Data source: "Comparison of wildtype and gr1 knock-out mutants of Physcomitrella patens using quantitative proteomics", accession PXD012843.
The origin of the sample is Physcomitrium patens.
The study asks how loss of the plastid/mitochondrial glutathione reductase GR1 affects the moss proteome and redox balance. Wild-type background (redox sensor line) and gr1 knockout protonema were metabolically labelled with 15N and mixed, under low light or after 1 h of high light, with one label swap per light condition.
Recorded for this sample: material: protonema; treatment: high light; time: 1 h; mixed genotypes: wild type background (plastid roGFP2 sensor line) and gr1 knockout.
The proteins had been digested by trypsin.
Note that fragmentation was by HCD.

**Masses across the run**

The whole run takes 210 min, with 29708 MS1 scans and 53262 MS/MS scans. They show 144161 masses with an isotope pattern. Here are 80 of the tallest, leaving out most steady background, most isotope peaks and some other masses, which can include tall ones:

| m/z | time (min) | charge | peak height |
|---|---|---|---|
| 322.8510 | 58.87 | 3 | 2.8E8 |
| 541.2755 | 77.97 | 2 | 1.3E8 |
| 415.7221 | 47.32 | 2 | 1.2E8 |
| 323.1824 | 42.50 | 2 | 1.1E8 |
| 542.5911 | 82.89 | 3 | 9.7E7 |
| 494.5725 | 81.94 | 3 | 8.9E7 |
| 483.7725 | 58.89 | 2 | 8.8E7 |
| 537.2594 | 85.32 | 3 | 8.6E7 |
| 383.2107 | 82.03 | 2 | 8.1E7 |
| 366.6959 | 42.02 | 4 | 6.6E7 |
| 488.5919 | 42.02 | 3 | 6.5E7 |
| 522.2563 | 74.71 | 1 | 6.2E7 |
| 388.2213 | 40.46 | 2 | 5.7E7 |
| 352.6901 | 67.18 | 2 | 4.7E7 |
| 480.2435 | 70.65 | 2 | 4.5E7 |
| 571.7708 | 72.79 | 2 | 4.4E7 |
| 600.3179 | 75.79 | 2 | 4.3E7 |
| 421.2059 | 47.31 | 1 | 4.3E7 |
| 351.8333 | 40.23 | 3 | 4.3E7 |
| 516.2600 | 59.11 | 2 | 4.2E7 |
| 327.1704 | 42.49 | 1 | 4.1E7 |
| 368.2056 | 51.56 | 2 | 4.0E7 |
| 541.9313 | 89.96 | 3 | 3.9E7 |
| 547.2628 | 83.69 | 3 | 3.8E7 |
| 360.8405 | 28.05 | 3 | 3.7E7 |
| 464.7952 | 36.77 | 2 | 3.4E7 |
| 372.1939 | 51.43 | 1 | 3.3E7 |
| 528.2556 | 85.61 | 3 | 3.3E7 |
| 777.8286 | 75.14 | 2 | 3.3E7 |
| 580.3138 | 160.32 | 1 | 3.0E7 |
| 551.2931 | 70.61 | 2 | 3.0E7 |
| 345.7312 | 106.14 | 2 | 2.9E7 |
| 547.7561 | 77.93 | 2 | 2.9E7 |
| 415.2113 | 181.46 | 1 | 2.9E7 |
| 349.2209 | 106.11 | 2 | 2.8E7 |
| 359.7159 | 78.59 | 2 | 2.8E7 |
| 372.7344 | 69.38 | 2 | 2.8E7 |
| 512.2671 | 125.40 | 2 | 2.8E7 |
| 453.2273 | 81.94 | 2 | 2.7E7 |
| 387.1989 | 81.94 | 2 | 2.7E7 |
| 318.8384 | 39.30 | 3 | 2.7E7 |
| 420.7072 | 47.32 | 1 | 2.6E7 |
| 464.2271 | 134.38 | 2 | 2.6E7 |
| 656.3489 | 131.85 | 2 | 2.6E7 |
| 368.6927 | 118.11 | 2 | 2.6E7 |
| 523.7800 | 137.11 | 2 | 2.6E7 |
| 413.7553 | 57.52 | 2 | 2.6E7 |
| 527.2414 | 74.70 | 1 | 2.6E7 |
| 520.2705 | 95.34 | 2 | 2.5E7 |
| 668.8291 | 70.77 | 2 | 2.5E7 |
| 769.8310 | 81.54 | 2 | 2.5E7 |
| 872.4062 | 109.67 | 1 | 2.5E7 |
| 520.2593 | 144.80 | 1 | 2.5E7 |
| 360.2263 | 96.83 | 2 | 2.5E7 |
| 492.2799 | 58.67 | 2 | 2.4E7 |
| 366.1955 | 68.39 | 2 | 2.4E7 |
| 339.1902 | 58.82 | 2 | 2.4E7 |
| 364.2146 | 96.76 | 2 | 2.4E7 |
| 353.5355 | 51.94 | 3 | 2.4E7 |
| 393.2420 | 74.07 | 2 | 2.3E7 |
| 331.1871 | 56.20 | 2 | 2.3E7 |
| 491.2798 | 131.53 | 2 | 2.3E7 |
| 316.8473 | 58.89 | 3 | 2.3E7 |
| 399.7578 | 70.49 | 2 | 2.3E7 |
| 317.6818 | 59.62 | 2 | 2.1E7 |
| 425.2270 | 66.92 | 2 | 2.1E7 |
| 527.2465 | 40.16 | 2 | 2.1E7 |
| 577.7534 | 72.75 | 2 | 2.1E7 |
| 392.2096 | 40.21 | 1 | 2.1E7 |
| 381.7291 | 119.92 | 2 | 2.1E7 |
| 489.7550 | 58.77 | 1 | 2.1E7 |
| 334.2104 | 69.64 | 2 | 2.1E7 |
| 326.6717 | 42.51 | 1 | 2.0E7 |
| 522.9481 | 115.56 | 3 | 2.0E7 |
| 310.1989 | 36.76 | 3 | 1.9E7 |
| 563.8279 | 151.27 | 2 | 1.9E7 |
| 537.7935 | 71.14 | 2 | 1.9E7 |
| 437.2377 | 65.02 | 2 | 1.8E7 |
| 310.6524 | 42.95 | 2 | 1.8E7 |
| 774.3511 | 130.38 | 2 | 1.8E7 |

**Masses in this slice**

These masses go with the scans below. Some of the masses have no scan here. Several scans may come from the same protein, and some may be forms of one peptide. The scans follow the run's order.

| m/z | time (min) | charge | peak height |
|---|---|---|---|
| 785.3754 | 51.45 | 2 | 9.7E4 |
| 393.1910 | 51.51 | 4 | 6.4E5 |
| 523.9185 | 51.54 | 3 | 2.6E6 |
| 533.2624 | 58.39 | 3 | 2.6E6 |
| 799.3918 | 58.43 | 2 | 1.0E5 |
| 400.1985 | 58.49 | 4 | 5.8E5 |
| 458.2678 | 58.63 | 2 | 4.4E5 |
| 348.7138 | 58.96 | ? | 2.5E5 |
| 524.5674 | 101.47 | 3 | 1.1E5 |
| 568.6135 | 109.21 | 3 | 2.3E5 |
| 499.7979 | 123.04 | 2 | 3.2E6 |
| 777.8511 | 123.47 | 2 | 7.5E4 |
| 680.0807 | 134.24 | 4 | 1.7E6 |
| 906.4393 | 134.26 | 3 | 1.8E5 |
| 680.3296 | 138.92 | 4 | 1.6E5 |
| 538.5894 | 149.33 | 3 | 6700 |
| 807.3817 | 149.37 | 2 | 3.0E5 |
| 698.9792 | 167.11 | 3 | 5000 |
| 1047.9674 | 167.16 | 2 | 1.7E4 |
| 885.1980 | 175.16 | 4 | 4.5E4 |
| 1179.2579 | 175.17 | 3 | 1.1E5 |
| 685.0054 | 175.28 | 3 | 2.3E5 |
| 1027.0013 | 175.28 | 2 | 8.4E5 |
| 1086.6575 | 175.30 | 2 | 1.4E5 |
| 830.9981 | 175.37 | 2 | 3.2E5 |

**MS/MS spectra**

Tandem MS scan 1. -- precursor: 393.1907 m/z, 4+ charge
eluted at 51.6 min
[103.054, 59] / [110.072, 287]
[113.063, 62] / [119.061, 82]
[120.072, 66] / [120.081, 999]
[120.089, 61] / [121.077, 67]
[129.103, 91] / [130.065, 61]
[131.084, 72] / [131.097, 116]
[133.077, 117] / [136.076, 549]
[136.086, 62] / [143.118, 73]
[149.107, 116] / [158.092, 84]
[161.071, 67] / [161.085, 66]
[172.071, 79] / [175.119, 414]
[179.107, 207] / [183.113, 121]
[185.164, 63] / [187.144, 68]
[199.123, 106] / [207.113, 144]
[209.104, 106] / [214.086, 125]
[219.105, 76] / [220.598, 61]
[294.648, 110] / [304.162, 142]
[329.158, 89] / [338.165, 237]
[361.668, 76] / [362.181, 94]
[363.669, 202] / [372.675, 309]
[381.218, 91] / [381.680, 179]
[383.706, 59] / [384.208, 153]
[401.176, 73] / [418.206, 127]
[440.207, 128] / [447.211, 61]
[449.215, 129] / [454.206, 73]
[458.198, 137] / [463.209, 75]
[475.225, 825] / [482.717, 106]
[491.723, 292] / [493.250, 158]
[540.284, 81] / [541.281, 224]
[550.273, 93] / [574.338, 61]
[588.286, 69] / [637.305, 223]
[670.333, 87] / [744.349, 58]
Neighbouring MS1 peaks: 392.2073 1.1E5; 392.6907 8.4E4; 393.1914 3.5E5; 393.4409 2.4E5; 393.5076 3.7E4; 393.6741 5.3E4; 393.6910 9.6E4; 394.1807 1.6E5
Best candidate: HAEHISSYGLGNER (confident)
Source protein: a variant or close relative of glutamine synthetase (LOC112273274, A0A2K1IW52)
Ions assigned:
[103.054, 59] = ? / [110.072, 287] = Imm-H
[113.063, 62] = ? / [119.061, 82] = ?
[120.072, 66] = ? / [120.081, 999] = ?
[120.089, 61] = ? / [121.077, 67] = ?
[129.103, 91] = ? / [130.065, 61] = ?
[131.084, 72] = ? / [131.097, 116] = ?
[133.077, 117] = ? / [136.076, 549] = Imm-Y
[136.086, 62] = ? / [143.118, 73] = ?
[149.107, 116] = ? / [158.092, 84] = y1-NH3+
[161.071, 67] = ? / [161.085, 66] = ?
[172.071, 79] = internal GN / [175.119, 414] = y1+
[179.107, 207] = ? / [183.113, 121] = ?
[185.164, 63] = ? / [187.144, 68] = ?
[199.123, 106] = ? / [207.113, 144] = ?
[209.104, 106] = b2+ / [214.086, 125] = ?
[219.105, 76] = ? / [220.598, 61] = ?
[294.648, 110] = b5++ / [304.162, 142] = y2+
[329.158, 89] = b6-H2O++ / [338.165, 237] = b6++
[361.668, 76] = ? / [362.181, 94] = ?
[363.669, 202] = ? / [372.675, 309] = b7-H2O++
[381.218, 91] = ? / [381.680, 179] = b7++
[383.706, 59] = ? / [384.208, 153] = ?
[401.176, 73] = y3-NH3+ / [418.206, 127] = y3+
[440.207, 128] = ? / [447.211, 61] = ?
[449.215, 129] = ? / [454.206, 73] = b8-H2O++
[458.198, 137] = y4-NH3+ / [463.209, 75] = b8++
[475.225, 825] = y4+ / [482.717, 106] = b9-H2O++
[491.723, 292] = b9++ / [493.250, 158] = ?
[540.284, 81] = ? / [541.281, 224] = ?
[550.273, 93] = ? / [574.338, 61] = ?
[588.286, 69] = b5+ / [637.305, 223] = ?
[670.333, 87] = ? / [744.349, 58] = b7-H2O+

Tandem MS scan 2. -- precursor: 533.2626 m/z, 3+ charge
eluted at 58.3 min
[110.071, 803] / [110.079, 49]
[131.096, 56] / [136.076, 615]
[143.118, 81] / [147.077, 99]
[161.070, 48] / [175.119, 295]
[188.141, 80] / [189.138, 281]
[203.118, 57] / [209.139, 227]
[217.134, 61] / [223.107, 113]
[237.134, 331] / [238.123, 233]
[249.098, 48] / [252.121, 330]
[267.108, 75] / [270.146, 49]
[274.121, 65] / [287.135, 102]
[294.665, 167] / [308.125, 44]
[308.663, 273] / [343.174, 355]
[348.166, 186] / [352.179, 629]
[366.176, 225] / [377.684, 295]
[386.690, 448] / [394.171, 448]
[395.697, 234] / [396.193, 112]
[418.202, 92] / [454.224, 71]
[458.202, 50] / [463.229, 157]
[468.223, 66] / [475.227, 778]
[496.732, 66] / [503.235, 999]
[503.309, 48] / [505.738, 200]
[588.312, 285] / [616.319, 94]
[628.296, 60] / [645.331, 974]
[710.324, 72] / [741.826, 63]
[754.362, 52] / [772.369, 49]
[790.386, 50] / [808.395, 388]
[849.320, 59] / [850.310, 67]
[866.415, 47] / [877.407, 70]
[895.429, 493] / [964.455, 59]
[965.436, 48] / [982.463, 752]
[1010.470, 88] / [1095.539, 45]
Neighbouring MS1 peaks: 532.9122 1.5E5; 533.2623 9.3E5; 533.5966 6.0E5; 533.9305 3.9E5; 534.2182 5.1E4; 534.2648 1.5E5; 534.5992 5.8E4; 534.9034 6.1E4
Best candidate: HVEHISSYGLGNER (confident)
Source protein: glutamine synthetase (LOC112273274, A0A2K1IW52)
Ions assigned:
[110.071, 803] = Imm-H / [110.079, 49] = ?
[131.096, 56] = ? / [136.076, 615] = Imm-Y
[143.118, 81] = ? / [147.077, 99] = ?
[161.070, 48] = ? / [175.119, 295] = y1+
[188.141, 80] = ? / [189.138, 281] = ?
[203.118, 57] = ? / [209.139, 227] = a2+
[217.134, 61] = ? / [223.107, 113] = ?
[237.134, 331] = b2+ / [238.123, 233] = ?
[249.098, 48] = internal EH-H2O / [252.121, 330] = b4++
[267.108, 75] = internal EH / [270.146, 49] = ?
[274.121, 65] = ? / [287.135, 102] = y2-NH3+
[294.665, 167] = ? / [308.125, 44] = internal SYG
[308.663, 273] = b5++ / [343.174, 355] = b6-H2O++
[348.166, 186] = b3-H2O+ / [352.179, 629] = b6++
[366.176, 225] = b3+ / [377.684, 295] = ?
[386.690, 448] = b7-H2O++ / [394.171, 448] = ?
[395.697, 234] = b7++ / [396.193, 112] = y7-NH3++
[418.202, 92] = y3+ / [454.224, 71] = ?
[458.202, 50] = y4-NH3+ / [463.229, 157] = ?
[468.223, 66] = b8-H2O++ / [475.227, 778] = y4+
[496.732, 66] = b9-H2O++ / [503.235, 999] = b4+
[503.309, 48] = ? / [505.738, 200] = b9++
[588.312, 285] = y5+ / [616.319, 94] = b5+
[628.296, 60] = y6-NH3+ / [645.331, 974] = y6+
[710.324, 72] = ? / [741.826, 63] = ?
[754.362, 52] = ? / [772.369, 49] = b7-H2O+
[790.386, 50] = b7+ / [808.395, 388] = y7+
[849.320, 59] = ? / [850.310, 67] = ?
[866.415, 47] = ? / [877.407, 70] = y8-H2O+
[895.429, 493] = y8+ / [964.455, 59] = y9-H2O+
[965.436, 48] = y9-NH3+ / [982.463, 752] = y9+
[1010.470, 88] = b9+ / [1095.539, 45] = y10+

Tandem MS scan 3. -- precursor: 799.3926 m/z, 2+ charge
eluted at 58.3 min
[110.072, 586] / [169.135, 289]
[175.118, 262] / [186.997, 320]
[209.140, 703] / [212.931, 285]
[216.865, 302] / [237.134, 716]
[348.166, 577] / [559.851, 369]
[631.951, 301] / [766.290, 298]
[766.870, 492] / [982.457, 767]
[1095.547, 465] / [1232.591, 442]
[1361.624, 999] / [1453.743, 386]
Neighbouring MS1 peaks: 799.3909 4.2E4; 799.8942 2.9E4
Same neutral mass as scan 2, at another charge and at about the same time. The peaks in common include that scan's b2+, y1+, y9+ and y10+.
Best candidate: HVEHISSYGLGNER (fairly confident)
Source protein: glutamine synthetase (LOC112273274, A0A2K1IW52)
Ions assigned:
[110.072, 586] = Imm-H / [169.135, 289] = ?
[175.118, 262] = y1+ / [186.997, 320] = ?
[209.140, 703] = a2+ / [212.931, 285] = ?
[216.865, 302] = ? / [237.134, 716] = b2+
[348.166, 577] = b3-H2O+ / [559.851, 369] = ?
[631.951, 301] = ? / [766.290, 298] = ?
[766.870, 492] = ? / [982.457, 767] = y9+
[1095.547, 465] = y10+ / [1232.591, 442] = y11+
[1361.624, 999] = y12+ / [1453.743, 386] = ?

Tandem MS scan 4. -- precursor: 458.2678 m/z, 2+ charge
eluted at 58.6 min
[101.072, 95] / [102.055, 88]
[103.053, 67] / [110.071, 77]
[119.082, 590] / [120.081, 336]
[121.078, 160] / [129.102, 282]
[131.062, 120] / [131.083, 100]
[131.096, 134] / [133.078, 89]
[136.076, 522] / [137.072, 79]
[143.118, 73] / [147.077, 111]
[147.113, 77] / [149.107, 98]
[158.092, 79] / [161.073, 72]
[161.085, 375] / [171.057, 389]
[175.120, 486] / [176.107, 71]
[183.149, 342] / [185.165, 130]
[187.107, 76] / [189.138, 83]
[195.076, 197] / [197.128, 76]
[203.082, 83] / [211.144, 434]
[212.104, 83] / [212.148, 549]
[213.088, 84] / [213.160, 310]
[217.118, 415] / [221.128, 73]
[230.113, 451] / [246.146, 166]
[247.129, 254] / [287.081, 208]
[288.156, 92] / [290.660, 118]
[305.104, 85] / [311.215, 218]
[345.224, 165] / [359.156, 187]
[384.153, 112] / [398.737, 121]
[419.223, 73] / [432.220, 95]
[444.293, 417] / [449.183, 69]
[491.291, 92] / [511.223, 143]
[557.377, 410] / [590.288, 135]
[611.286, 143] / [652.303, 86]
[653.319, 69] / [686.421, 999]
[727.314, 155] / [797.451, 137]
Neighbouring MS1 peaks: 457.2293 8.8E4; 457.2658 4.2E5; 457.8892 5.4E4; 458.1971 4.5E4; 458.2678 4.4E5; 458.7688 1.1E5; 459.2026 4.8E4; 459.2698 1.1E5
Best candidate: TQEIVVAR (confident)
Source protein: DNA damage-binding protein 1 (LOC112281443, A0A2K1KMB4)
Ions assigned:
[101.072, 95] = Imm-Q / [102.055, 88] = Imm-E
[103.053, 67] = ? / [110.071, 77] = ?
[119.082, 590] = ? / [120.081, 336] = ?
[121.078, 160] = ? / [129.102, 282] = ?
[131.062, 120] = ? / [131.083, 100] = ?
[131.096, 134] = ? / [133.078, 89] = ?
[136.076, 522] = ? / [137.072, 79] = ?
[143.118, 73] = ? / [147.077, 111] = ?
[147.113, 77] = ? / [149.107, 98] = ?
[158.092, 79] = y1-NH3+ / [161.073, 72] = ?
[161.085, 375] = ? / [171.057, 389] = ?
[175.120, 486] = y1+ / [176.107, 71] = ?
[183.149, 342] = ? / [185.165, 130] = ?
[187.107, 76] = ? / [189.138, 83] = ?
[195.076, 197] = ? / [197.128, 76] = ?
[203.082, 83] = ? / [211.144, 434] = ?
[212.104, 83] = b2-H2O+ / [212.148, 549] = ?
[213.088, 84] = b2-NH3+ / [213.160, 310] = ?
[217.118, 415] = ? / [221.128, 73] = ?
[230.113, 451] = b2+ / [246.146, 166] = ?
[247.129, 254] = ? / [287.081, 208] = ?
[288.156, 92] = ? / [290.660, 118] = ?
[305.104, 85] = ? / [311.215, 218] = ?
[345.224, 165] = y3+ / [359.156, 187] = b3+
[384.153, 112] = ? / [398.737, 121] = y7-H2O++
[419.223, 73] = ? / [432.220, 95] = ?
[444.293, 417] = y4+ / [449.183, 69] = ?
[491.291, 92] = ? / [511.223, 143] = ?
[557.377, 410] = y5+ / [590.288, 135] = ?
[611.286, 143] = ? / [652.303, 86] = ?
[653.319, 69] = ? / [686.421, 999] = y6+
[727.314, 155] = ? / [797.451, 137] = y7-NH3+

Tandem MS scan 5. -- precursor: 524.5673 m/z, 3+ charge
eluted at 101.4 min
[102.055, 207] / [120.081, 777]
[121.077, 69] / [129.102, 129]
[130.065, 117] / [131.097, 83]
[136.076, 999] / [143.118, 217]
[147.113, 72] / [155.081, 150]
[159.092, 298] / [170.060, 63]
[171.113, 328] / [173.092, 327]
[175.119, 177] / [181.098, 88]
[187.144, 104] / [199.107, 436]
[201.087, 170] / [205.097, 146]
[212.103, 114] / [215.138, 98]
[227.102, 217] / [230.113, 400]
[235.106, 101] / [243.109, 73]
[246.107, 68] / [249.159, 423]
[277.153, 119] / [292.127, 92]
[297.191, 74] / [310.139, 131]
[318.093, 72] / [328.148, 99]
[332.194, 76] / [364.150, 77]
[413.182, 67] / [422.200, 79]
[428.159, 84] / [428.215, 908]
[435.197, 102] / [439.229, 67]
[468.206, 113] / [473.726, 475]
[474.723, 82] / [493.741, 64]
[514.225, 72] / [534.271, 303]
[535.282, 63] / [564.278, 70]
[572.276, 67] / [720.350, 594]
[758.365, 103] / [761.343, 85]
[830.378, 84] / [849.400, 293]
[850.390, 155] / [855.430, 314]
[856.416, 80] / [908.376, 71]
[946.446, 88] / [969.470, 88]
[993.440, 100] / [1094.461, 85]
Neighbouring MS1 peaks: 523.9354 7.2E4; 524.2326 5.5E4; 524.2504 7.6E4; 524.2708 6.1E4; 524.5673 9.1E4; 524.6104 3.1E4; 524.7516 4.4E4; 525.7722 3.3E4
Best candidate: AEYIWM(+15.99)DGQEGQK isolated at M+1 (leaning)
Source protein: glutamine synthetase (LOC112273274, A0A2K1IW52), if the peptide is right
Ions assigned:
[102.055, 207] = Imm-E / [120.081, 777] = ?
[121.077, 69] = ? / [129.102, 129] = y1-H2O+
[130.065, 117] = ? / [131.097, 83] = ?
[136.076, 999] = Imm-Y / [143.118, 217] = ?
[147.113, 72] = y1+ / [155.081, 150] = ?
[159.092, 298] = Imm-W / [170.060, 63] = ?
[171.113, 328] = ? / [173.092, 327] = a2+
[175.119, 177] = ? / [181.098, 88] = ?
[187.144, 104] = ? / [199.107, 436] = ?
[201.087, 170] = b2+ / [205.097, 146] = ?
[212.103, 114] = ? / [215.138, 98] = ?
[227.102, 217] = ? / [230.113, 400] = ?
[235.106, 101] = ? / [243.109, 73] = ?
[246.107, 68] = ? / [249.159, 423] = ?
[277.153, 119] = ? / [292.127, 92] = ?
[297.191, 74] = ? / [310.139, 131] = ?
[318.093, 72] = ? / [328.148, 99] = ?
[332.194, 76] = y3+ / [364.150, 77] = b3+
[413.182, 67] = ? / [422.200, 79] = ?
[428.159, 84] = ? / [428.215, 908] = ?
[435.197, 102] = ? / [439.229, 67] = ?
[468.206, 113] = ? / [473.726, 475] = ?
[474.723, 82] = ? / [493.741, 64] = ?
[514.225, 72] = ? / [534.271, 303] = ?
[535.282, 63] = ? / [564.278, 70] = ?
[572.276, 67] = ? / [720.350, 594] = ?
[758.365, 103] = ? / [761.343, 85] = y7+
[830.378, 84] = ? / [849.400, 293] = ?
[850.390, 155] = ? / [855.430, 314] = ?
[856.416, 80] = ? / [908.376, 71] = y8+
[946.446, 88] = ? / [969.470, 88] = ?
[993.440, 100] = ? / [1094.461, 85] = y9+

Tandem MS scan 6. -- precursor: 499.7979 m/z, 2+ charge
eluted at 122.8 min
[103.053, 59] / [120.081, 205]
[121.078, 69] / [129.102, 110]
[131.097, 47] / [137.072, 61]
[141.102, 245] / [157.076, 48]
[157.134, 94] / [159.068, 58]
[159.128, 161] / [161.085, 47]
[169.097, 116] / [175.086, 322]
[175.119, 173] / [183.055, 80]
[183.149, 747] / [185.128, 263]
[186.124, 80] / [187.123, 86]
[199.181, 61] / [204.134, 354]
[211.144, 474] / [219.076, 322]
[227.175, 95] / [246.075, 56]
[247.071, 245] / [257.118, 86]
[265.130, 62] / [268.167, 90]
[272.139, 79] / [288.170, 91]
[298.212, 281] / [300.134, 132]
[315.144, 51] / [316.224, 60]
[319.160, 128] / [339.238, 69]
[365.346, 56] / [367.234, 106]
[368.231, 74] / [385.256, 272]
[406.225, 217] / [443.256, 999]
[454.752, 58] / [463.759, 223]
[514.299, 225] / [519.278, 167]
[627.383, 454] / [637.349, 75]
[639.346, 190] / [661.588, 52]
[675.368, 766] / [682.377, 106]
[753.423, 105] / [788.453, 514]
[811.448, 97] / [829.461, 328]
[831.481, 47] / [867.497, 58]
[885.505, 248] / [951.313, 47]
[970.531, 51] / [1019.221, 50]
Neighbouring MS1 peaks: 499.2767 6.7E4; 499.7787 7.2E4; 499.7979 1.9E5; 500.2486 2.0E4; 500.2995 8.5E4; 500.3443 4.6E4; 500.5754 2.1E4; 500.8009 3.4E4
Best candidate: IPLGVSLDGK (confident)
Source protein: glutamine synthetase (LOC112273274, A0A2K1IW52)
Ions assigned:
[103.053, 59] = ? / [120.081, 205] = ?
[121.078, 69] = ? / [129.102, 110] = y1-H2O+
[131.097, 47] = ? / [137.072, 61] = ?
[141.102, 245] = ? / [157.076, 48] = ?
[157.134, 94] = ? / [159.068, 58] = ?
[159.128, 161] = ? / [161.085, 47] = ?
[169.097, 116] = ? / [175.086, 322] = ?
[175.119, 173] = ? / [183.055, 80] = ?
[183.149, 747] = a2+ / [185.128, 263] = ?
[186.124, 80] = y2-H2O+ / [187.123, 86] = ?
[199.181, 61] = ? / [204.134, 354] = y2+
[211.144, 474] = b2+ / [219.076, 322] = ?
[227.175, 95] = ? / [246.075, 56] = ?
[247.071, 245] = ? / [257.118, 86] = ?
[265.130, 62] = ? / [268.167, 90] = internal PLG
[272.139, 79] = ? / [288.170, 91] = ?
[298.212, 281] = ? / [300.134, 132] = ?
[315.144, 51] = ? / [316.224, 60] = ?
[319.160, 128] = y3+ / [339.238, 69] = ?
[365.346, 56] = ? / [367.234, 106] = internal PLGV
[368.231, 74] = ? / [385.256, 272] = ?
[406.225, 217] = ? / [443.256, 999] = y9++
[454.752, 58] = ? / [463.759, 223] = ?
[514.299, 225] = ? / [519.278, 167] = y5+
[627.383, 454] = ? / [637.349, 75] = ?
[639.346, 190] = ? / [661.588, 52] = ?
[675.368, 766] = y7+ / [682.377, 106] = ?
[753.423, 105] = ? / [788.453, 514] = y8+
[811.448, 97] = ? / [829.461, 328] = ?
[831.481, 47] = ? / [867.497, 58] = y9-H2O+
[885.505, 248] = y9+ / [951.313, 47] = ?
[970.531, 51] = ? / [1019.221, 50] = ?

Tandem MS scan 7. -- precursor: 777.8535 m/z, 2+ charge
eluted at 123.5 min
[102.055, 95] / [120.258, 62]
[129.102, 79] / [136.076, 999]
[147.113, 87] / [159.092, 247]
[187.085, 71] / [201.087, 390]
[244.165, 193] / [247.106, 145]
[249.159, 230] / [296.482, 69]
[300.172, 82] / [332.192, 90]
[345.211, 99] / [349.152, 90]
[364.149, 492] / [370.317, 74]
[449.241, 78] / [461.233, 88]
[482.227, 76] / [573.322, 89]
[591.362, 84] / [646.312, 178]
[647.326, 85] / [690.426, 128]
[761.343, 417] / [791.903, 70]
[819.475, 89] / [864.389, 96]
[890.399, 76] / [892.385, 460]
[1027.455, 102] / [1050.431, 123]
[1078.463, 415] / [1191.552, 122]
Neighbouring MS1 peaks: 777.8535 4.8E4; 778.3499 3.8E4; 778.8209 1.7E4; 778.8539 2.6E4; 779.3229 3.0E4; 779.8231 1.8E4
Best candidate: AEYIWMDGQEGQK (confident)
Source protein: glutamine synthetase (LOC112273274, A0A2K1IW52)
Ions assigned:
[102.055, 95] = Imm-E / [120.258, 62] = ?
[129.102, 79] = y1-H2O+ / [136.076, 999] = Imm-Y
[147.113, 87] = y1+ / [159.092, 247] = Imm-W
[187.085, 71] = ? / [201.087, 390] = b2+
[244.165, 193] = ? / [247.106, 145] = ?
[249.159, 230] = ? / [296.482, 69] = ?
[300.172, 82] = internal IW / [332.192, 90] = y3+
[345.211, 99] = ? / [349.152, 90] = ?
[364.149, 492] = b3+ / [370.317, 74] = ?
[449.241, 78] = ? / [461.233, 88] = y4+
[482.227, 76] = ? / [573.322, 89] = ?
[591.362, 84] = ? / [646.312, 178] = y6+
[647.326, 85] = ? / [690.426, 128] = ?
[761.343, 417] = y7+ / [791.903, 70] = ?
[819.475, 89] = ? / [864.389, 96] = ?
[890.399, 76] = ? / [892.385, 460] = y8+
[1027.455, 102] = ? / [1050.431, 123] = ?
[1078.463, 415] = y9+ / [1191.552, 122] = y10+
Further peaks fit a co-eluting peptide: ILNHLVENQNEYC(+57.02)MEVTPK (3+, m/z 777.71): 244.165 y2+; 345.211 y3+; 573.322 y5+; 591.362 b5+; 690.426 b6+; 819.475 b7+; 1027.455 y8+

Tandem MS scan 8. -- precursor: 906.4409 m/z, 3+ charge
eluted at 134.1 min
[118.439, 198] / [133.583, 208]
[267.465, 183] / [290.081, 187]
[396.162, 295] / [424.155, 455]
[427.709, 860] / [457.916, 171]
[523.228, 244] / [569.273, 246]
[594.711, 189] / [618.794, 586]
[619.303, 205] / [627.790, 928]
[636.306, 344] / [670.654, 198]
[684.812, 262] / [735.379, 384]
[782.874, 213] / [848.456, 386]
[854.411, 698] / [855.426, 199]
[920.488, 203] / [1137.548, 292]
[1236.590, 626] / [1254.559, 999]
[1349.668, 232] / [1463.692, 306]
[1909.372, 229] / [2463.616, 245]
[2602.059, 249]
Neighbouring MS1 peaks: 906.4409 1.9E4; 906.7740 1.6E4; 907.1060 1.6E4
Best candidate: GDNHVLVLC(+57.02)EVLNPDSTPHETNTR (fairly confident)
Source protein: glutamine synthetase (LOC112273274, A0A2K1IW52)
Ions assigned:
[118.439, 198] = ? / [133.583, 208] = ?
[267.465, 183] = ? / [290.081, 187] = internal C(+57.02)E
[396.162, 295] = a4+ / [424.155, 455] = b4+
[427.709, 860] = y7++ / [457.916, 171] = ?
[523.228, 244] = b5+ / [569.273, 246] = b10++
[594.711, 189] = ? / [618.794, 586] = b11++
[619.303, 205] = ? / [627.790, 928] = y11++
[636.306, 344] = b6+ / [670.654, 198] = ?
[684.812, 262] = y12++ / [735.379, 384] = b7+
[782.874, 213] = ? / [848.456, 386] = b8+
[854.411, 698] = y7+ / [855.426, 199] = ?
[920.488, 203] = ? / [1137.548, 292] = b10+
[1236.590, 626] = b11+ / [1254.559, 999] = y11+
[1349.668, 232] = b12+ / [1463.692, 306] = y13-H2O+
[1909.372, 229] = ? / [2463.616, 245] = ?
[2602.059, 249] = ?

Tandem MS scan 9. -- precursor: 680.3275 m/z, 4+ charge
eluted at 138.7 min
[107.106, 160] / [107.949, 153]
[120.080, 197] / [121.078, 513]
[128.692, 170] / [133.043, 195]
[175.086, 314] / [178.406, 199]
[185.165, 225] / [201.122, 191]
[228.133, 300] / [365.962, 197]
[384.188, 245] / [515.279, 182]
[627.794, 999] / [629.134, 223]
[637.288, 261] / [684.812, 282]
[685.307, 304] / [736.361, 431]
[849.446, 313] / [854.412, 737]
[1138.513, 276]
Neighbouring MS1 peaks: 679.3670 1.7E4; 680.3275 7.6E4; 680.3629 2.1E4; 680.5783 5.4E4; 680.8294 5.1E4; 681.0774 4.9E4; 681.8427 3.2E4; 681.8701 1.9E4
Relative to scan 8, this peptide measures about 0.98 Da heavier. Recurring here: scan 8's y7+, y11++ and y12++. Moved by the same mass: that scan's b6+ to 637.288, b7+ to 736.361, b8+ to 849.446, b10+ to 1138.513.
Best candidate: GDN(+0.98)HVLVLC(+57.02)EVLNPDSTPHETNTR (leaning)
Source protein: glutamine synthetase (LOC112273274, A0A2K1IW52), if the peptide is right
Ions assigned:
[107.106, 160] = ? / [107.949, 153] = ?
[120.080, 197] = ? / [121.078, 513] = ?
[128.692, 170] = ? / [133.043, 195] = Imm-C(cam)
[175.086, 314] = ? / [178.406, 199] = ?
[185.165, 225] = ? / [201.122, 191] = ?
[228.133, 300] = internal LN / [365.962, 197] = ?
[384.188, 245] = ? / [515.279, 182] = ?
[627.794, 999] = y11++ / [629.134, 223] = ?
[637.288, 261] = b6+ / [684.812, 282] = y12++
[685.307, 304] = ? / [736.361, 431] = b7+
[849.446, 313] = b8+ / [854.412, 737] = y7+
[1138.513, 276] = b10+

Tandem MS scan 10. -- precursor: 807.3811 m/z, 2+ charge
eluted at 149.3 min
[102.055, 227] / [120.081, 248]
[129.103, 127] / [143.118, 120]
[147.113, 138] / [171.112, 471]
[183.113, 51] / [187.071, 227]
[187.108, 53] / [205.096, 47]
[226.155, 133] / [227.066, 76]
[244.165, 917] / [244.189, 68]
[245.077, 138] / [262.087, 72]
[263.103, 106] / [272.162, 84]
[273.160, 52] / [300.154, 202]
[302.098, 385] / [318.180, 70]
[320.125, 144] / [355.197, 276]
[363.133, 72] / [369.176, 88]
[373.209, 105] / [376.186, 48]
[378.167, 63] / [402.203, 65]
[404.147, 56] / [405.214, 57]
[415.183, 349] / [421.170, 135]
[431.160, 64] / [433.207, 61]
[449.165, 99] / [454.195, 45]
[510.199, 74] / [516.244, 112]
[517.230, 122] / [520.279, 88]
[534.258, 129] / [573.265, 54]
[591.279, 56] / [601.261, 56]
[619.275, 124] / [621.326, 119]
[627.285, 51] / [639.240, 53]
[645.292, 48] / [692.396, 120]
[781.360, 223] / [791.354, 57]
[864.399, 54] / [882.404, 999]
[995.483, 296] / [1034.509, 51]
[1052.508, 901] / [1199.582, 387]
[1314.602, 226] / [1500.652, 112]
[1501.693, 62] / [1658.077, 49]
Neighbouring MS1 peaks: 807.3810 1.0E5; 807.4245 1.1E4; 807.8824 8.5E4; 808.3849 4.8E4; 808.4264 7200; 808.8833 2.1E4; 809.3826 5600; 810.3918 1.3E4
Best candidate: LGEDFGITC(+57.02)TFEPK (confident)
Source protein: glutamine synthetase (LOC112273274, A0A2K1IW52)
Ions assigned:
[102.055, 227] = Imm-E / [120.081, 248] = Imm-F
[129.103, 127] = y1-H2O+ / [143.118, 120] = a2+
[147.113, 138] = y1+ / [171.112, 471] = b2+
[183.113, 51] = ? / [187.071, 227] = internal GE
[187.108, 53] = ? / [205.096, 47] = internal FG
[226.155, 133] = y2-H2O+ / [227.066, 76] = internal ED-H2O
[244.165, 917] = y2+ / [244.189, 68] = ?
[245.077, 138] = internal ED / [262.087, 72] = internal TC(+57.02)
[263.103, 106] = internal DF / [272.162, 84] = a3+
[273.160, 52] = ? / [300.154, 202] = b3+
[302.098, 385] = internal GED / [318.180, 70] = internal FGI
[320.125, 144] = internal DFG / [355.197, 276] = y3-H2O+
[363.133, 72] = internal TC(+57.02)T / [369.176, 88] = ?
[373.209, 105] = y3+ / [376.186, 48] = ?
[378.167, 63] = internal TFE / [402.203, 65] = ?
[404.147, 56] = ? / [405.214, 57] = ?
[415.183, 349] = b4+ / [421.170, 135] = ?
[431.160, 64] = ? / [433.207, 61] = internal DFGI
[449.165, 99] = internal GEDF / [454.195, 45] = ?
[510.199, 74] = internal TC(+57.02)TF / [516.244, 112] = ?
[517.230, 122] = ? / [520.279, 88] = y4+
[534.258, 129] = ? / [573.265, 54] = ?
[591.279, 56] = y10-H2O++ / [601.261, 56] = b6-H2O+
[619.275, 124] = b6+ / [621.326, 119] = y5+
[627.285, 51] = ? / [639.240, 53] = ?
[645.292, 48] = ? / [692.396, 120] = ?
[781.360, 223] = y6+ / [791.354, 57] = ?
[864.399, 54] = y7-H2O+ / [882.404, 999] = y7+
[995.483, 296] = y8+ / [1034.509, 51] = y9-H2O+
[1052.508, 901] = y9+ / [1199.582, 387] = y10+
[1314.602, 226] = y11+ / [1500.652, 112] = y13+
[1501.693, 62] = ? / [1658.077, 49] = ?

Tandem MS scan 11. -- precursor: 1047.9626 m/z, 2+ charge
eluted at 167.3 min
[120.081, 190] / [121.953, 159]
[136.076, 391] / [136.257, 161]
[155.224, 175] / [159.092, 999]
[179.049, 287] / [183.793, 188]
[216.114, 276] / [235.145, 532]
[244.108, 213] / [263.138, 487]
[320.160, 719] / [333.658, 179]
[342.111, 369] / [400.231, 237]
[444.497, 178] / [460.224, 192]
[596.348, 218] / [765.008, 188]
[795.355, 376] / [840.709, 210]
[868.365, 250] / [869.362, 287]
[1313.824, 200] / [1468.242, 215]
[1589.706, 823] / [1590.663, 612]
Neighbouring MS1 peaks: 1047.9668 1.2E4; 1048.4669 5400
Best candidate: VYGWPEGGFPHPQGPFYC(+57.02) (fairly confident)
Source protein: glutamine synthetase (LOC112273274, A0A2K1IW52)
Ions assigned:
[120.081, 190] = Imm-F / [121.953, 159] = ?
[136.076, 391] = Imm-Y / [136.257, 161] = ?
[155.224, 175] = ? / [159.092, 999] = Imm-W
[179.049, 287] = y1+ / [183.793, 188] = ?
[216.114, 276] = internal GW-CO / [235.145, 532] = a2+
[244.108, 213] = internal GW / [263.138, 487] = b2+
[320.160, 719] = b3+ / [333.658, 179] = ?
[342.111, 369] = y2+ / [400.231, 237] = ?
[444.497, 178] = ? / [460.224, 192] = ?
[596.348, 218] = ? / [765.008, 188] = ?
[795.355, 376] = y14++ / [840.709, 210] = ?
[868.365, 250] = y7+ / [869.362, 287] = ?
[1313.824, 200] = ? / [1468.242, 215] = ?
[1589.706, 823] = y14+ / [1590.663, 612] = ?

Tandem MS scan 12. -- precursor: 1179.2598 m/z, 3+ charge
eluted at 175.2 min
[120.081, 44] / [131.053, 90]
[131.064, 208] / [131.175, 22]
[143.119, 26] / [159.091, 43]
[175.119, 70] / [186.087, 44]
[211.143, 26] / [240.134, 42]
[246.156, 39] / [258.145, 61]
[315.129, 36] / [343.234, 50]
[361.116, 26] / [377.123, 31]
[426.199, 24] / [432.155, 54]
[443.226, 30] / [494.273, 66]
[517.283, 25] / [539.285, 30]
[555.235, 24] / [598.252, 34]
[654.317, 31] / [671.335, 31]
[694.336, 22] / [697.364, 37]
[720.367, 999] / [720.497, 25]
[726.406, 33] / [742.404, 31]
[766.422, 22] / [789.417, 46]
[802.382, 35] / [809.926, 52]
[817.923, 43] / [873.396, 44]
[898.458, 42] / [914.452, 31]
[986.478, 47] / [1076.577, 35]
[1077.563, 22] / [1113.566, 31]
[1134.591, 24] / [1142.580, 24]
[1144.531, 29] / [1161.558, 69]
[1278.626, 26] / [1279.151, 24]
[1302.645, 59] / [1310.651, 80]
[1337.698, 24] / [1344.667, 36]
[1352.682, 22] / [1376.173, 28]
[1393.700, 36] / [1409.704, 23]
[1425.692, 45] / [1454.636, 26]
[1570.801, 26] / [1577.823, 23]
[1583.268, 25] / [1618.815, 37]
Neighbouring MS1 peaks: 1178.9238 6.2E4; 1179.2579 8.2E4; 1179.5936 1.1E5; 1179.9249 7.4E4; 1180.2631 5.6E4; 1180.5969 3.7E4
Best candidate: ISGINAEVMPGQWEFQIGPAGPLEVGDHVM(+15.99)IAR isolated at M+1 (fairly confident); or ISGIN(+0.98)AEVMPGQWEFQIGPAGPLEVGDHVM(+15.99)IAR (doubtful)
Source protein: glutamine synthetase (LOC112273274, A0A2K1IW52)
Ions assigned (top candidate):
[120.081, 44] = Imm-F / [131.053, 90] = ?
[131.064, 208] = ? / [131.175, 22] = ?
[143.119, 26] = ? / [159.091, 43] = Imm-W
[175.119, 70] = y1+ / [186.087, 44] = ?
[211.143, 26] = ? / [240.134, 42] = b3-H2O+
[246.156, 39] = y2+ / [258.145, 61] = b3+
[315.129, 36] = internal NAE / [343.234, 50] = ?
[361.116, 26] = ? / [377.123, 31] = ?
[426.199, 24] = ? / [432.155, 54] = ?
[443.226, 30] = ? / [494.273, 66] = ?
[517.283, 25] = ? / [539.285, 30] = b6-NH3+
[555.235, 24] = ? / [598.252, 34] = ?
[654.317, 31] = ? / [671.335, 31] = ?
[694.336, 22] = ? / [697.364, 37] = ?
[720.367, 999] = ? / [720.497, 25] = ?
[726.406, 33] = ? / [742.404, 31] = y6+
[766.422, 22] = b8-H2O+ / [789.417, 46] = y15++
[802.382, 35] = ? / [809.926, 52] = ?
[817.923, 43] = y16++ / [873.396, 44] = ?
[898.458, 42] = ? / [914.452, 31] = y8+
[986.478, 47] = ? / [1076.577, 35] = ?
[1077.563, 22] = ? / [1113.566, 31] = ?
[1134.591, 24] = ? / [1142.580, 24] = y10+
[1144.531, 29] = ? / [1161.558, 69] = ?
[1278.626, 26] = ? / [1279.151, 24] = ?
[1302.645, 59] = ? / [1310.651, 80] = y24++
[1337.698, 24] = ? / [1344.667, 36] = ?
[1352.682, 22] = y12+ / [1376.173, 28] = y25++
[1393.700, 36] = y26-CH4SO++ / [1409.704, 23] = y13+
[1425.692, 45] = y26++ / [1454.636, 26] = ?
[1570.801, 26] = ? / [1577.823, 23] = y15+
[1583.268, 25] = ? / [1618.815, 37] = ?

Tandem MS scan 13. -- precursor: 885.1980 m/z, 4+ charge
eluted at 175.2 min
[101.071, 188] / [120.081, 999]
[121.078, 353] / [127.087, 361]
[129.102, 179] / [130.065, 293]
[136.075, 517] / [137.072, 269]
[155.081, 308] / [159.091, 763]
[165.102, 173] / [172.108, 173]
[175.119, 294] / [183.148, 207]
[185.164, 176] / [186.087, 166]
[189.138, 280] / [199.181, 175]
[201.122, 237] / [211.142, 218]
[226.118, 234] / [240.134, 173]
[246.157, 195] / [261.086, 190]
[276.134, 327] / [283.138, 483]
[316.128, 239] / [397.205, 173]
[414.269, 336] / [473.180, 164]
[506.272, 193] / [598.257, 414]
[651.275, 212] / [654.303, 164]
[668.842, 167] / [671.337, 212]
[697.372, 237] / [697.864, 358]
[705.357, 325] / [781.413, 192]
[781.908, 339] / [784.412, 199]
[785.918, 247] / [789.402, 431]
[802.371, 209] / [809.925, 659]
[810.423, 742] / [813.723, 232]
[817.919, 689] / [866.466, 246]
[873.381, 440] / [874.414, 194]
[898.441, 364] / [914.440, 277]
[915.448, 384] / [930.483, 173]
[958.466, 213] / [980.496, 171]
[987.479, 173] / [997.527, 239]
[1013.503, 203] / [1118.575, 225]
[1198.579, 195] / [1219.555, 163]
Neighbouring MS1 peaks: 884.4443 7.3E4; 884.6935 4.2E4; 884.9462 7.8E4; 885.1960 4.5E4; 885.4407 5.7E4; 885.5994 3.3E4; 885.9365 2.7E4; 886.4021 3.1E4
Best candidate: ISGINAEVM(+15.99)PGQWEFQIGPAGPLEVGDHVMIAR isolated at M+3 (fairly confident)
Source protein: glutamine synthetase (LOC112273274, A0A2K1IW52)
Ions assigned:
[101.071, 188] = Imm-Q / [120.081, 999] = Imm-F
[121.078, 353] = ? / [127.087, 361] = ?
[129.102, 179] = ? / [130.065, 293] = ?
[136.075, 517] = ? / [137.072, 269] = ?
[155.081, 308] = ? / [159.091, 763] = Imm-W
[165.102, 173] = ? / [172.108, 173] = ?
[175.119, 294] = y1+ / [183.148, 207] = ?
[185.164, 176] = ? / [186.087, 166] = ?
[189.138, 280] = ? / [199.181, 175] = ?
[201.122, 237] = b2+ / [211.142, 218] = ?
[226.118, 234] = internal GPA / [240.134, 173] = b3-H2O+
[246.157, 195] = y2+ / [261.086, 190] = ?
[276.134, 327] = ? / [283.138, 483] = ?
[316.128, 239] = ? / [397.205, 173] = ?
[414.269, 336] = ? / [473.180, 164] = ?
[506.272, 193] = ? / [598.257, 414] = ?
[651.275, 212] = ? / [654.303, 164] = ?
[668.842, 167] = ? / [671.337, 212] = ?
[697.372, 237] = y13++ / [697.864, 358] = ?
[705.357, 325] = ? / [781.413, 192] = y15++
[781.908, 339] = y15++ 13C / [784.412, 199] = b8+
[785.918, 247] = ? / [789.402, 431] = ?
[802.371, 209] = ? / [809.925, 659] = y16++
[810.423, 742] = y16++ 13C / [813.723, 232] = ?
[817.919, 689] = ? / [866.466, 246] = y17++
[873.381, 440] = ? / [874.414, 194] = ?
[898.441, 364] = y8+ / [914.440, 277] = b9-NH3+
[915.448, 384] = b9-NH3+ 13C / [930.483, 173] = y18++
[958.466, 213] = ? / [980.496, 171] = y9-NH3+
[987.479, 173] = ? / [997.527, 239] = y9+
[1013.503, 203] = ? / [1118.575, 225] = ?
[1198.579, 195] = ? / [1219.555, 163] = ?

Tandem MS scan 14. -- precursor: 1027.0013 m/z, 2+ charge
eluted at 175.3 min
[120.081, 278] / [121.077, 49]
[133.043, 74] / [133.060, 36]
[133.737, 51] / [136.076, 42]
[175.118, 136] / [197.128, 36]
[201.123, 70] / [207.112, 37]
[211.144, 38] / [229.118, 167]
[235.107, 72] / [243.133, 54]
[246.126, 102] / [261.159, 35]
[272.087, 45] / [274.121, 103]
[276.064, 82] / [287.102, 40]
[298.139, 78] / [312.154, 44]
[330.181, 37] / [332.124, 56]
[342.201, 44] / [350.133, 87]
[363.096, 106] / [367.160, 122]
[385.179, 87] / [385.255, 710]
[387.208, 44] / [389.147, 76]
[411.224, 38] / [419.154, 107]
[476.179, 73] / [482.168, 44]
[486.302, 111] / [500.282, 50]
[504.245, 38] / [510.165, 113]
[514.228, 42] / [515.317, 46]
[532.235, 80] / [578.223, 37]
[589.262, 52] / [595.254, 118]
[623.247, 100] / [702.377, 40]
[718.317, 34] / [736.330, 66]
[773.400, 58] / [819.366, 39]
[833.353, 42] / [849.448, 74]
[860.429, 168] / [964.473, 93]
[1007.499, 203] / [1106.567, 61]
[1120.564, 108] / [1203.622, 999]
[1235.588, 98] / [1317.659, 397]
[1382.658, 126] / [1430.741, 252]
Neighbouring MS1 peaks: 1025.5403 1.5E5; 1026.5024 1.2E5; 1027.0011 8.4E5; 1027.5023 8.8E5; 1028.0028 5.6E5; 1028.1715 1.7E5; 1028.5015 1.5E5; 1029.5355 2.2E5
Best candidate: FSDC(+57.02)ILNPVFSC(+57.02)LDPIR (confident)
Source protein: glutamine synthetase (LOC112273274, A0A2K1IW52)
Ions assigned:
[120.081, 278] = Imm-F / [121.077, 49] = ?
[133.043, 74] = Imm-C(cam) / [133.060, 36] = ?
[133.737, 51] = ? / [136.076, 42] = ?
[175.118, 136] = y1+ / [197.128, 36] = internal PV
[201.123, 70] = internal LD-CO / [207.112, 37] = a2+
[211.144, 38] = internal PI / [229.118, 167] = internal LD
[235.107, 72] = b2+ / [243.133, 54] = ?
[246.126, 102] = internal C(+57.02)I-CO / [261.159, 35] = ?
[272.087, 45] = ? / [274.121, 103] = internal C(+57.02)I
[276.064, 82] = internal DC(+57.02) / [287.102, 40] = ?
[298.139, 78] = ? / [312.154, 44] = ?
[330.181, 37] = ? / [332.124, 56] = b3-H2O+
[342.201, 44] = ? / [350.133, 87] = b3+
[363.096, 106] = internal SDC(+57.02) / [367.160, 122] = ?
[385.179, 87] = ? / [385.255, 710] = y3+
[387.208, 44] = internal C(+57.02)IL / [389.147, 76] = internal DC(+57.02)I
[411.224, 38] = ? / [419.154, 107] = ?
[476.179, 73] = internal SDC(+57.02)I / [482.168, 44] = a4+
[486.302, 111] = ? / [500.282, 50] = y4+
[504.245, 38] = y8++ / [510.165, 113] = b4+
[514.228, 42] = ? / [515.317, 46] = ?
[532.235, 80] = ? / [578.223, 37] = ?
[589.262, 52] = ? / [595.254, 118] = a5+
[623.247, 100] = b5+ / [702.377, 40] = ?
[718.317, 34] = b6-H2O+ / [736.330, 66] = b6+
[773.400, 58] = y6+ / [819.366, 39] = ?
[833.353, 42] = b7-NH3+ / [849.448, 74] = ?
[860.429, 168] = y7+ / [964.473, 93] = ?
[1007.499, 203] = y8+ / [1106.567, 61] = y9+
[1120.564, 108] = ? / [1203.622, 999] = y10+
[1235.588, 98] = ? / [1317.659, 397] = y11+
[1382.658, 126] = ? / [1430.741, 252] = y12+

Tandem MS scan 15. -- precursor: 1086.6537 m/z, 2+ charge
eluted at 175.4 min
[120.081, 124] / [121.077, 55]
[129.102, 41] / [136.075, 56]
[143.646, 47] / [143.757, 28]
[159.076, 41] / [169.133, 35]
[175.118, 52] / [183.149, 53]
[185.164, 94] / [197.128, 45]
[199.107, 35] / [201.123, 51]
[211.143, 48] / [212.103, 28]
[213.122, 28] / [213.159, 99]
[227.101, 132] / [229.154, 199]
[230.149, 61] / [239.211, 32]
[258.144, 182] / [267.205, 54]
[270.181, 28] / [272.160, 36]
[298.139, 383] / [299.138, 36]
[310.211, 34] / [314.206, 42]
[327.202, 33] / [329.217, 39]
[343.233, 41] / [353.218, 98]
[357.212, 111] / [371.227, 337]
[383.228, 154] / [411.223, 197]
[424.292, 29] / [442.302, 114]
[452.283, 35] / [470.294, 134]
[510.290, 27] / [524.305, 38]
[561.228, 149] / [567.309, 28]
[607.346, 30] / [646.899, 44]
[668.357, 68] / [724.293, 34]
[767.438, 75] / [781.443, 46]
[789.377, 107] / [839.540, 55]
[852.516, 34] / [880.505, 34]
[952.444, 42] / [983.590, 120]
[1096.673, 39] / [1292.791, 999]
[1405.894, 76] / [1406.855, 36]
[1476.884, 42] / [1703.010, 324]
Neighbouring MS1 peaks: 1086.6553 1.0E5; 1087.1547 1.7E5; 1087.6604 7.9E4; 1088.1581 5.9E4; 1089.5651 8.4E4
Best candidate: IVTGVPEAIPVIGSPLVEILR (confident)
Source protein: Photosystem II subunit H (psbH, A0A2K1IQV9)
Ions assigned:
[120.081, 124] = ? / [121.077, 55] = ?
[129.102, 41] = ? / [136.075, 56] = ?
[143.646, 47] = ? / [143.757, 28] = ?
[159.076, 41] = internal TG / [169.133, 35] = internal VP-CO
[175.118, 52] = y1+ / [183.149, 53] = internal IP-CO
[185.164, 94] = a2+ / [197.128, 45] = internal VP
[199.107, 35] = internal PE-CO / [201.123, 51] = internal VT
[211.143, 48] = internal IP / [212.103, 28] = ?
[213.122, 28] = ? / [213.159, 99] = b2+
[227.101, 132] = internal PE / [229.154, 199] = ?
[230.149, 61] = ? / [239.211, 32] = ?
[258.144, 182] = internal VTG / [267.205, 54] = ?
[270.181, 28] = internal VIG / [272.160, 36] = ?
[298.139, 383] = internal PEA / [299.138, 36] = ?
[310.211, 34] = internal IPV / [314.206, 42] = b3+
[327.202, 33] = ? / [329.217, 39] = ?
[343.233, 41] = a4+ / [353.218, 98] = b4-H2O+
[357.212, 111] = internal VTGV / [371.227, 337] = b4+
[383.228, 154] = ? / [411.223, 197] = internal PEAI
[424.292, 29] = ? / [442.302, 114] = a5+
[452.283, 35] = b5-H2O+ / [470.294, 134] = b5+
[510.290, 27] = ? / [524.305, 38] = ?
[561.228, 149] = ? / [567.309, 28] = ?
[607.346, 30] = internal PEAIPV / [646.899, 44] = y12++
[668.357, 68] = ? / [724.293, 34] = ?
[767.438, 75] = b8+ / [781.443, 46] = ?
[789.377, 107] = ? / [839.540, 55] = y7+
[852.516, 34] = a9+ / [880.505, 34] = b9+
[952.444, 42] = ? / [983.590, 120] = y9+
[1096.673, 39] = y10+ / [1292.791, 999] = y12+
[1405.894, 76] = y13+ / [1406.855, 36] = ?
[1476.884, 42] = ? / [1703.010, 324] = y16+

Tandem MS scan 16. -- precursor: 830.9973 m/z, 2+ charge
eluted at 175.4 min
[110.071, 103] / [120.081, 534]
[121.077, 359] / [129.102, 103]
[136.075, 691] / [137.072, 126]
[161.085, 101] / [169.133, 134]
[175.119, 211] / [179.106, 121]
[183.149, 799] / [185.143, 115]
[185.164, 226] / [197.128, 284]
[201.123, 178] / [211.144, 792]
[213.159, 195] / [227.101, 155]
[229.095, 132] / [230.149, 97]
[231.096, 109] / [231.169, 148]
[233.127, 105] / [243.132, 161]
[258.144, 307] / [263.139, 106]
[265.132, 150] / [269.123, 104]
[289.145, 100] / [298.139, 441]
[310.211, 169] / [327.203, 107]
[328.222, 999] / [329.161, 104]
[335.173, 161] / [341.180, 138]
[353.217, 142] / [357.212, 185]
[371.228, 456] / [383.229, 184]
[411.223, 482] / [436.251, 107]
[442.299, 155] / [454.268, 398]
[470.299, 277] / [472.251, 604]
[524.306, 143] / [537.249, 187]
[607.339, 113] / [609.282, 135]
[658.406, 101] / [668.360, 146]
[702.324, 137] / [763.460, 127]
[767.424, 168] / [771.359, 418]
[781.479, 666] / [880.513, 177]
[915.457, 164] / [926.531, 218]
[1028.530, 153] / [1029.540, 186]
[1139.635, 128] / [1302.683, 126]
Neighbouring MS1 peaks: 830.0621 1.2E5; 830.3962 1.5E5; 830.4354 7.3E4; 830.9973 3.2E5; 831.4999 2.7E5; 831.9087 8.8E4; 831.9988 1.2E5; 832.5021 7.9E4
Compared with scan 15, the neutral mass is about 511.31 Da lighter. The peaks in common include scan 15's b2+, b4+, b5+, b8+ and b9+. Moved by the same mass: that scan's y7+ to 328.222 (y3+ here), y12+ to 781.479 (y8+ here).
Best candidate: IVTGVPEAIPVIGSPLV (fairly confident)
Source protein: Photosystem II subunit H (psbH, A0A2K1IQV9)
Ions assigned:
[110.071, 103] = ? / [120.081, 534] = ?
[121.077, 359] = ? / [129.102, 103] = ?
[136.075, 691] = ? / [137.072, 126] = ?
[161.085, 101] = ? / [169.133, 134] = ?
[175.119, 211] = ? / [179.106, 121] = ?
[183.149, 799] = ? / [185.143, 115] = ?
[185.164, 226] = a2+ / [197.128, 284] = ?
[201.123, 178] = ? / [211.144, 792] = ?
[213.159, 195] = b2+ / [227.101, 155] = ?
[229.095, 132] = ? / [230.149, 97] = ?
[231.096, 109] = ? / [231.169, 148] = y2+
[233.127, 105] = ? / [243.132, 161] = ?
[258.144, 307] = internal VTG / [263.139, 106] = ?
[265.132, 150] = ? / [269.123, 104] = ?
[289.145, 100] = ? / [298.139, 441] = internal PEA
[310.211, 169] = y3-H2O+ / [327.203, 107] = ?
[328.222, 999] = y3+ / [329.161, 104] = ?
[335.173, 161] = ? / [341.180, 138] = ?
[353.217, 142] = b4-H2O+ / [357.212, 185] = internal VTGV
[371.228, 456] = b4+ / [383.229, 184] = ?
[411.223, 482] = internal PEAI / [436.251, 107] = ?
[442.299, 155] = a5+ / [454.268, 398] = y5-H2O+
[470.299, 277] = b5+ / [472.251, 604] = ?
[524.306, 143] = ? / [537.249, 187] = ?
[607.339, 113] = internal PEAIPV / [609.282, 135] = ?
[658.406, 101] = ? / [668.360, 146] = ?
[702.324, 137] = ? / [763.460, 127] = ?
[767.424, 168] = b8+ / [771.359, 418] = ?
[781.479, 666] = y8+ / [880.513, 177] = b9+
[915.457, 164] = ? / [926.531, 218] = ?
[1028.530, 153] = ? / [1029.540, 186] = ?
[1139.635, 128] = ? / [1302.683, 126] = ?

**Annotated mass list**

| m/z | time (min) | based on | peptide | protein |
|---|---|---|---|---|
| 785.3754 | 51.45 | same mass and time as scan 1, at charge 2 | HAEHISSYGLGNER | a variant or close relative of glutamine synthetase (A0A2K1IW52) |
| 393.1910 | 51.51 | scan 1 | HAEHISSYGLGNER | a variant or close relative of glutamine synthetase (A0A2K1IW52) |
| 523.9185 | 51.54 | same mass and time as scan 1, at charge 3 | HAEHISSYGLGNER | a variant or close relative of glutamine synthetase (A0A2K1IW52) |
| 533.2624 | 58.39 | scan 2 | HVEHISSYGLGNER | glutamine synthetase (A0A2K1IW52) |
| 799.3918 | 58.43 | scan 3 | HVEHISSYGLGNER | glutamine synthetase (A0A2K1IW52) |
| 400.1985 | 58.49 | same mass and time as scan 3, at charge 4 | HVEHISSYGLGNER | glutamine synthetase (A0A2K1IW52) |
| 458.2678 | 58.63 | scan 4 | TQEIVVAR | DNA damage-binding protein 1 (A0A2K1KMB4) |
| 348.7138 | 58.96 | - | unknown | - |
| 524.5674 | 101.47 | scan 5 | AEYIWM(+15.99)DGQEGQK isolated at M+1 (uncertain) | glutamine synthetase (A0A2K1IW52), if the peptide is right |
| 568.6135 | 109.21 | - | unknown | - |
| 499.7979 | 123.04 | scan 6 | IPLGVSLDGK | glutamine synthetase (A0A2K1IW52) |
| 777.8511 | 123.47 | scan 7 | AEYIWMDGQEGQK | glutamine synthetase (A0A2K1IW52) |
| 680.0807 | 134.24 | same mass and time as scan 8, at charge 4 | GDNHVLVLC(+57.02)EVLNPDSTPHETNTR | glutamine synthetase (A0A2K1IW52) |
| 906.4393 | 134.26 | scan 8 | GDNHVLVLC(+57.02)EVLNPDSTPHETNTR | glutamine synthetase (A0A2K1IW52) |
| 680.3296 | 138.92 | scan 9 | GDN(+0.98)HVLVLC(+57.02)EVLNPDSTPHETNTR (uncertain) | glutamine synthetase (A0A2K1IW52), if the peptide is right |
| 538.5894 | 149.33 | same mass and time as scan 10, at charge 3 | LGEDFGITC(+57.02)TFEPK | glutamine synthetase (A0A2K1IW52) |
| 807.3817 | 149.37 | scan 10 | LGEDFGITC(+57.02)TFEPK | glutamine synthetase (A0A2K1IW52) |
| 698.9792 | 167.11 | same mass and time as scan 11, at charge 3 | VYGWPEGGFPHPQGPFYC(+57.02) | glutamine synthetase (A0A2K1IW52) |
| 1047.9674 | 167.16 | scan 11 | VYGWPEGGFPHPQGPFYC(+57.02) | glutamine synthetase (A0A2K1IW52) |
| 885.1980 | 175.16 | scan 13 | ISGINAEVM(+15.99)PGQWEFQIGPAGPLEVGDHVMIAR isolated at M+3 | glutamine synthetase (A0A2K1IW52) |
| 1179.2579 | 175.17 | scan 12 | ISGINAEVMPGQWEFQIGPAGPLEVGDHVM(+15.99)IAR isolated at M+1 | glutamine synthetase (A0A2K1IW52) |
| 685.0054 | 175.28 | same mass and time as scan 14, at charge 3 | FSDC(+57.02)ILNPVFSC(+57.02)LDPIR | glutamine synthetase (A0A2K1IW52) |
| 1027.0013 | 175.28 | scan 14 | FSDC(+57.02)ILNPVFSC(+57.02)LDPIR | glutamine synthetase (A0A2K1IW52) |
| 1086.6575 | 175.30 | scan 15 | IVTGVPEAIPVIGSPLVEILR | psbH |
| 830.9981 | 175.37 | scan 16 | IVTGVPEAIPVIGSPLV | psbH |

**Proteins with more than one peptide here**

- Scans 1, 2, 3, 6, 7, 8, 10, 11, 12, 13 and 14: 9 peptides of glutamine synthetase (LOC112273274, A0A2K1IW52) or of its close relatives. Scans 5 and 9 may belong here too.
- Scans 15 and 16: 2 peptides of Photosystem II subunit H (psbH, A0A2K1IQV9). These scans cover residues 249-269 of its 314 residues.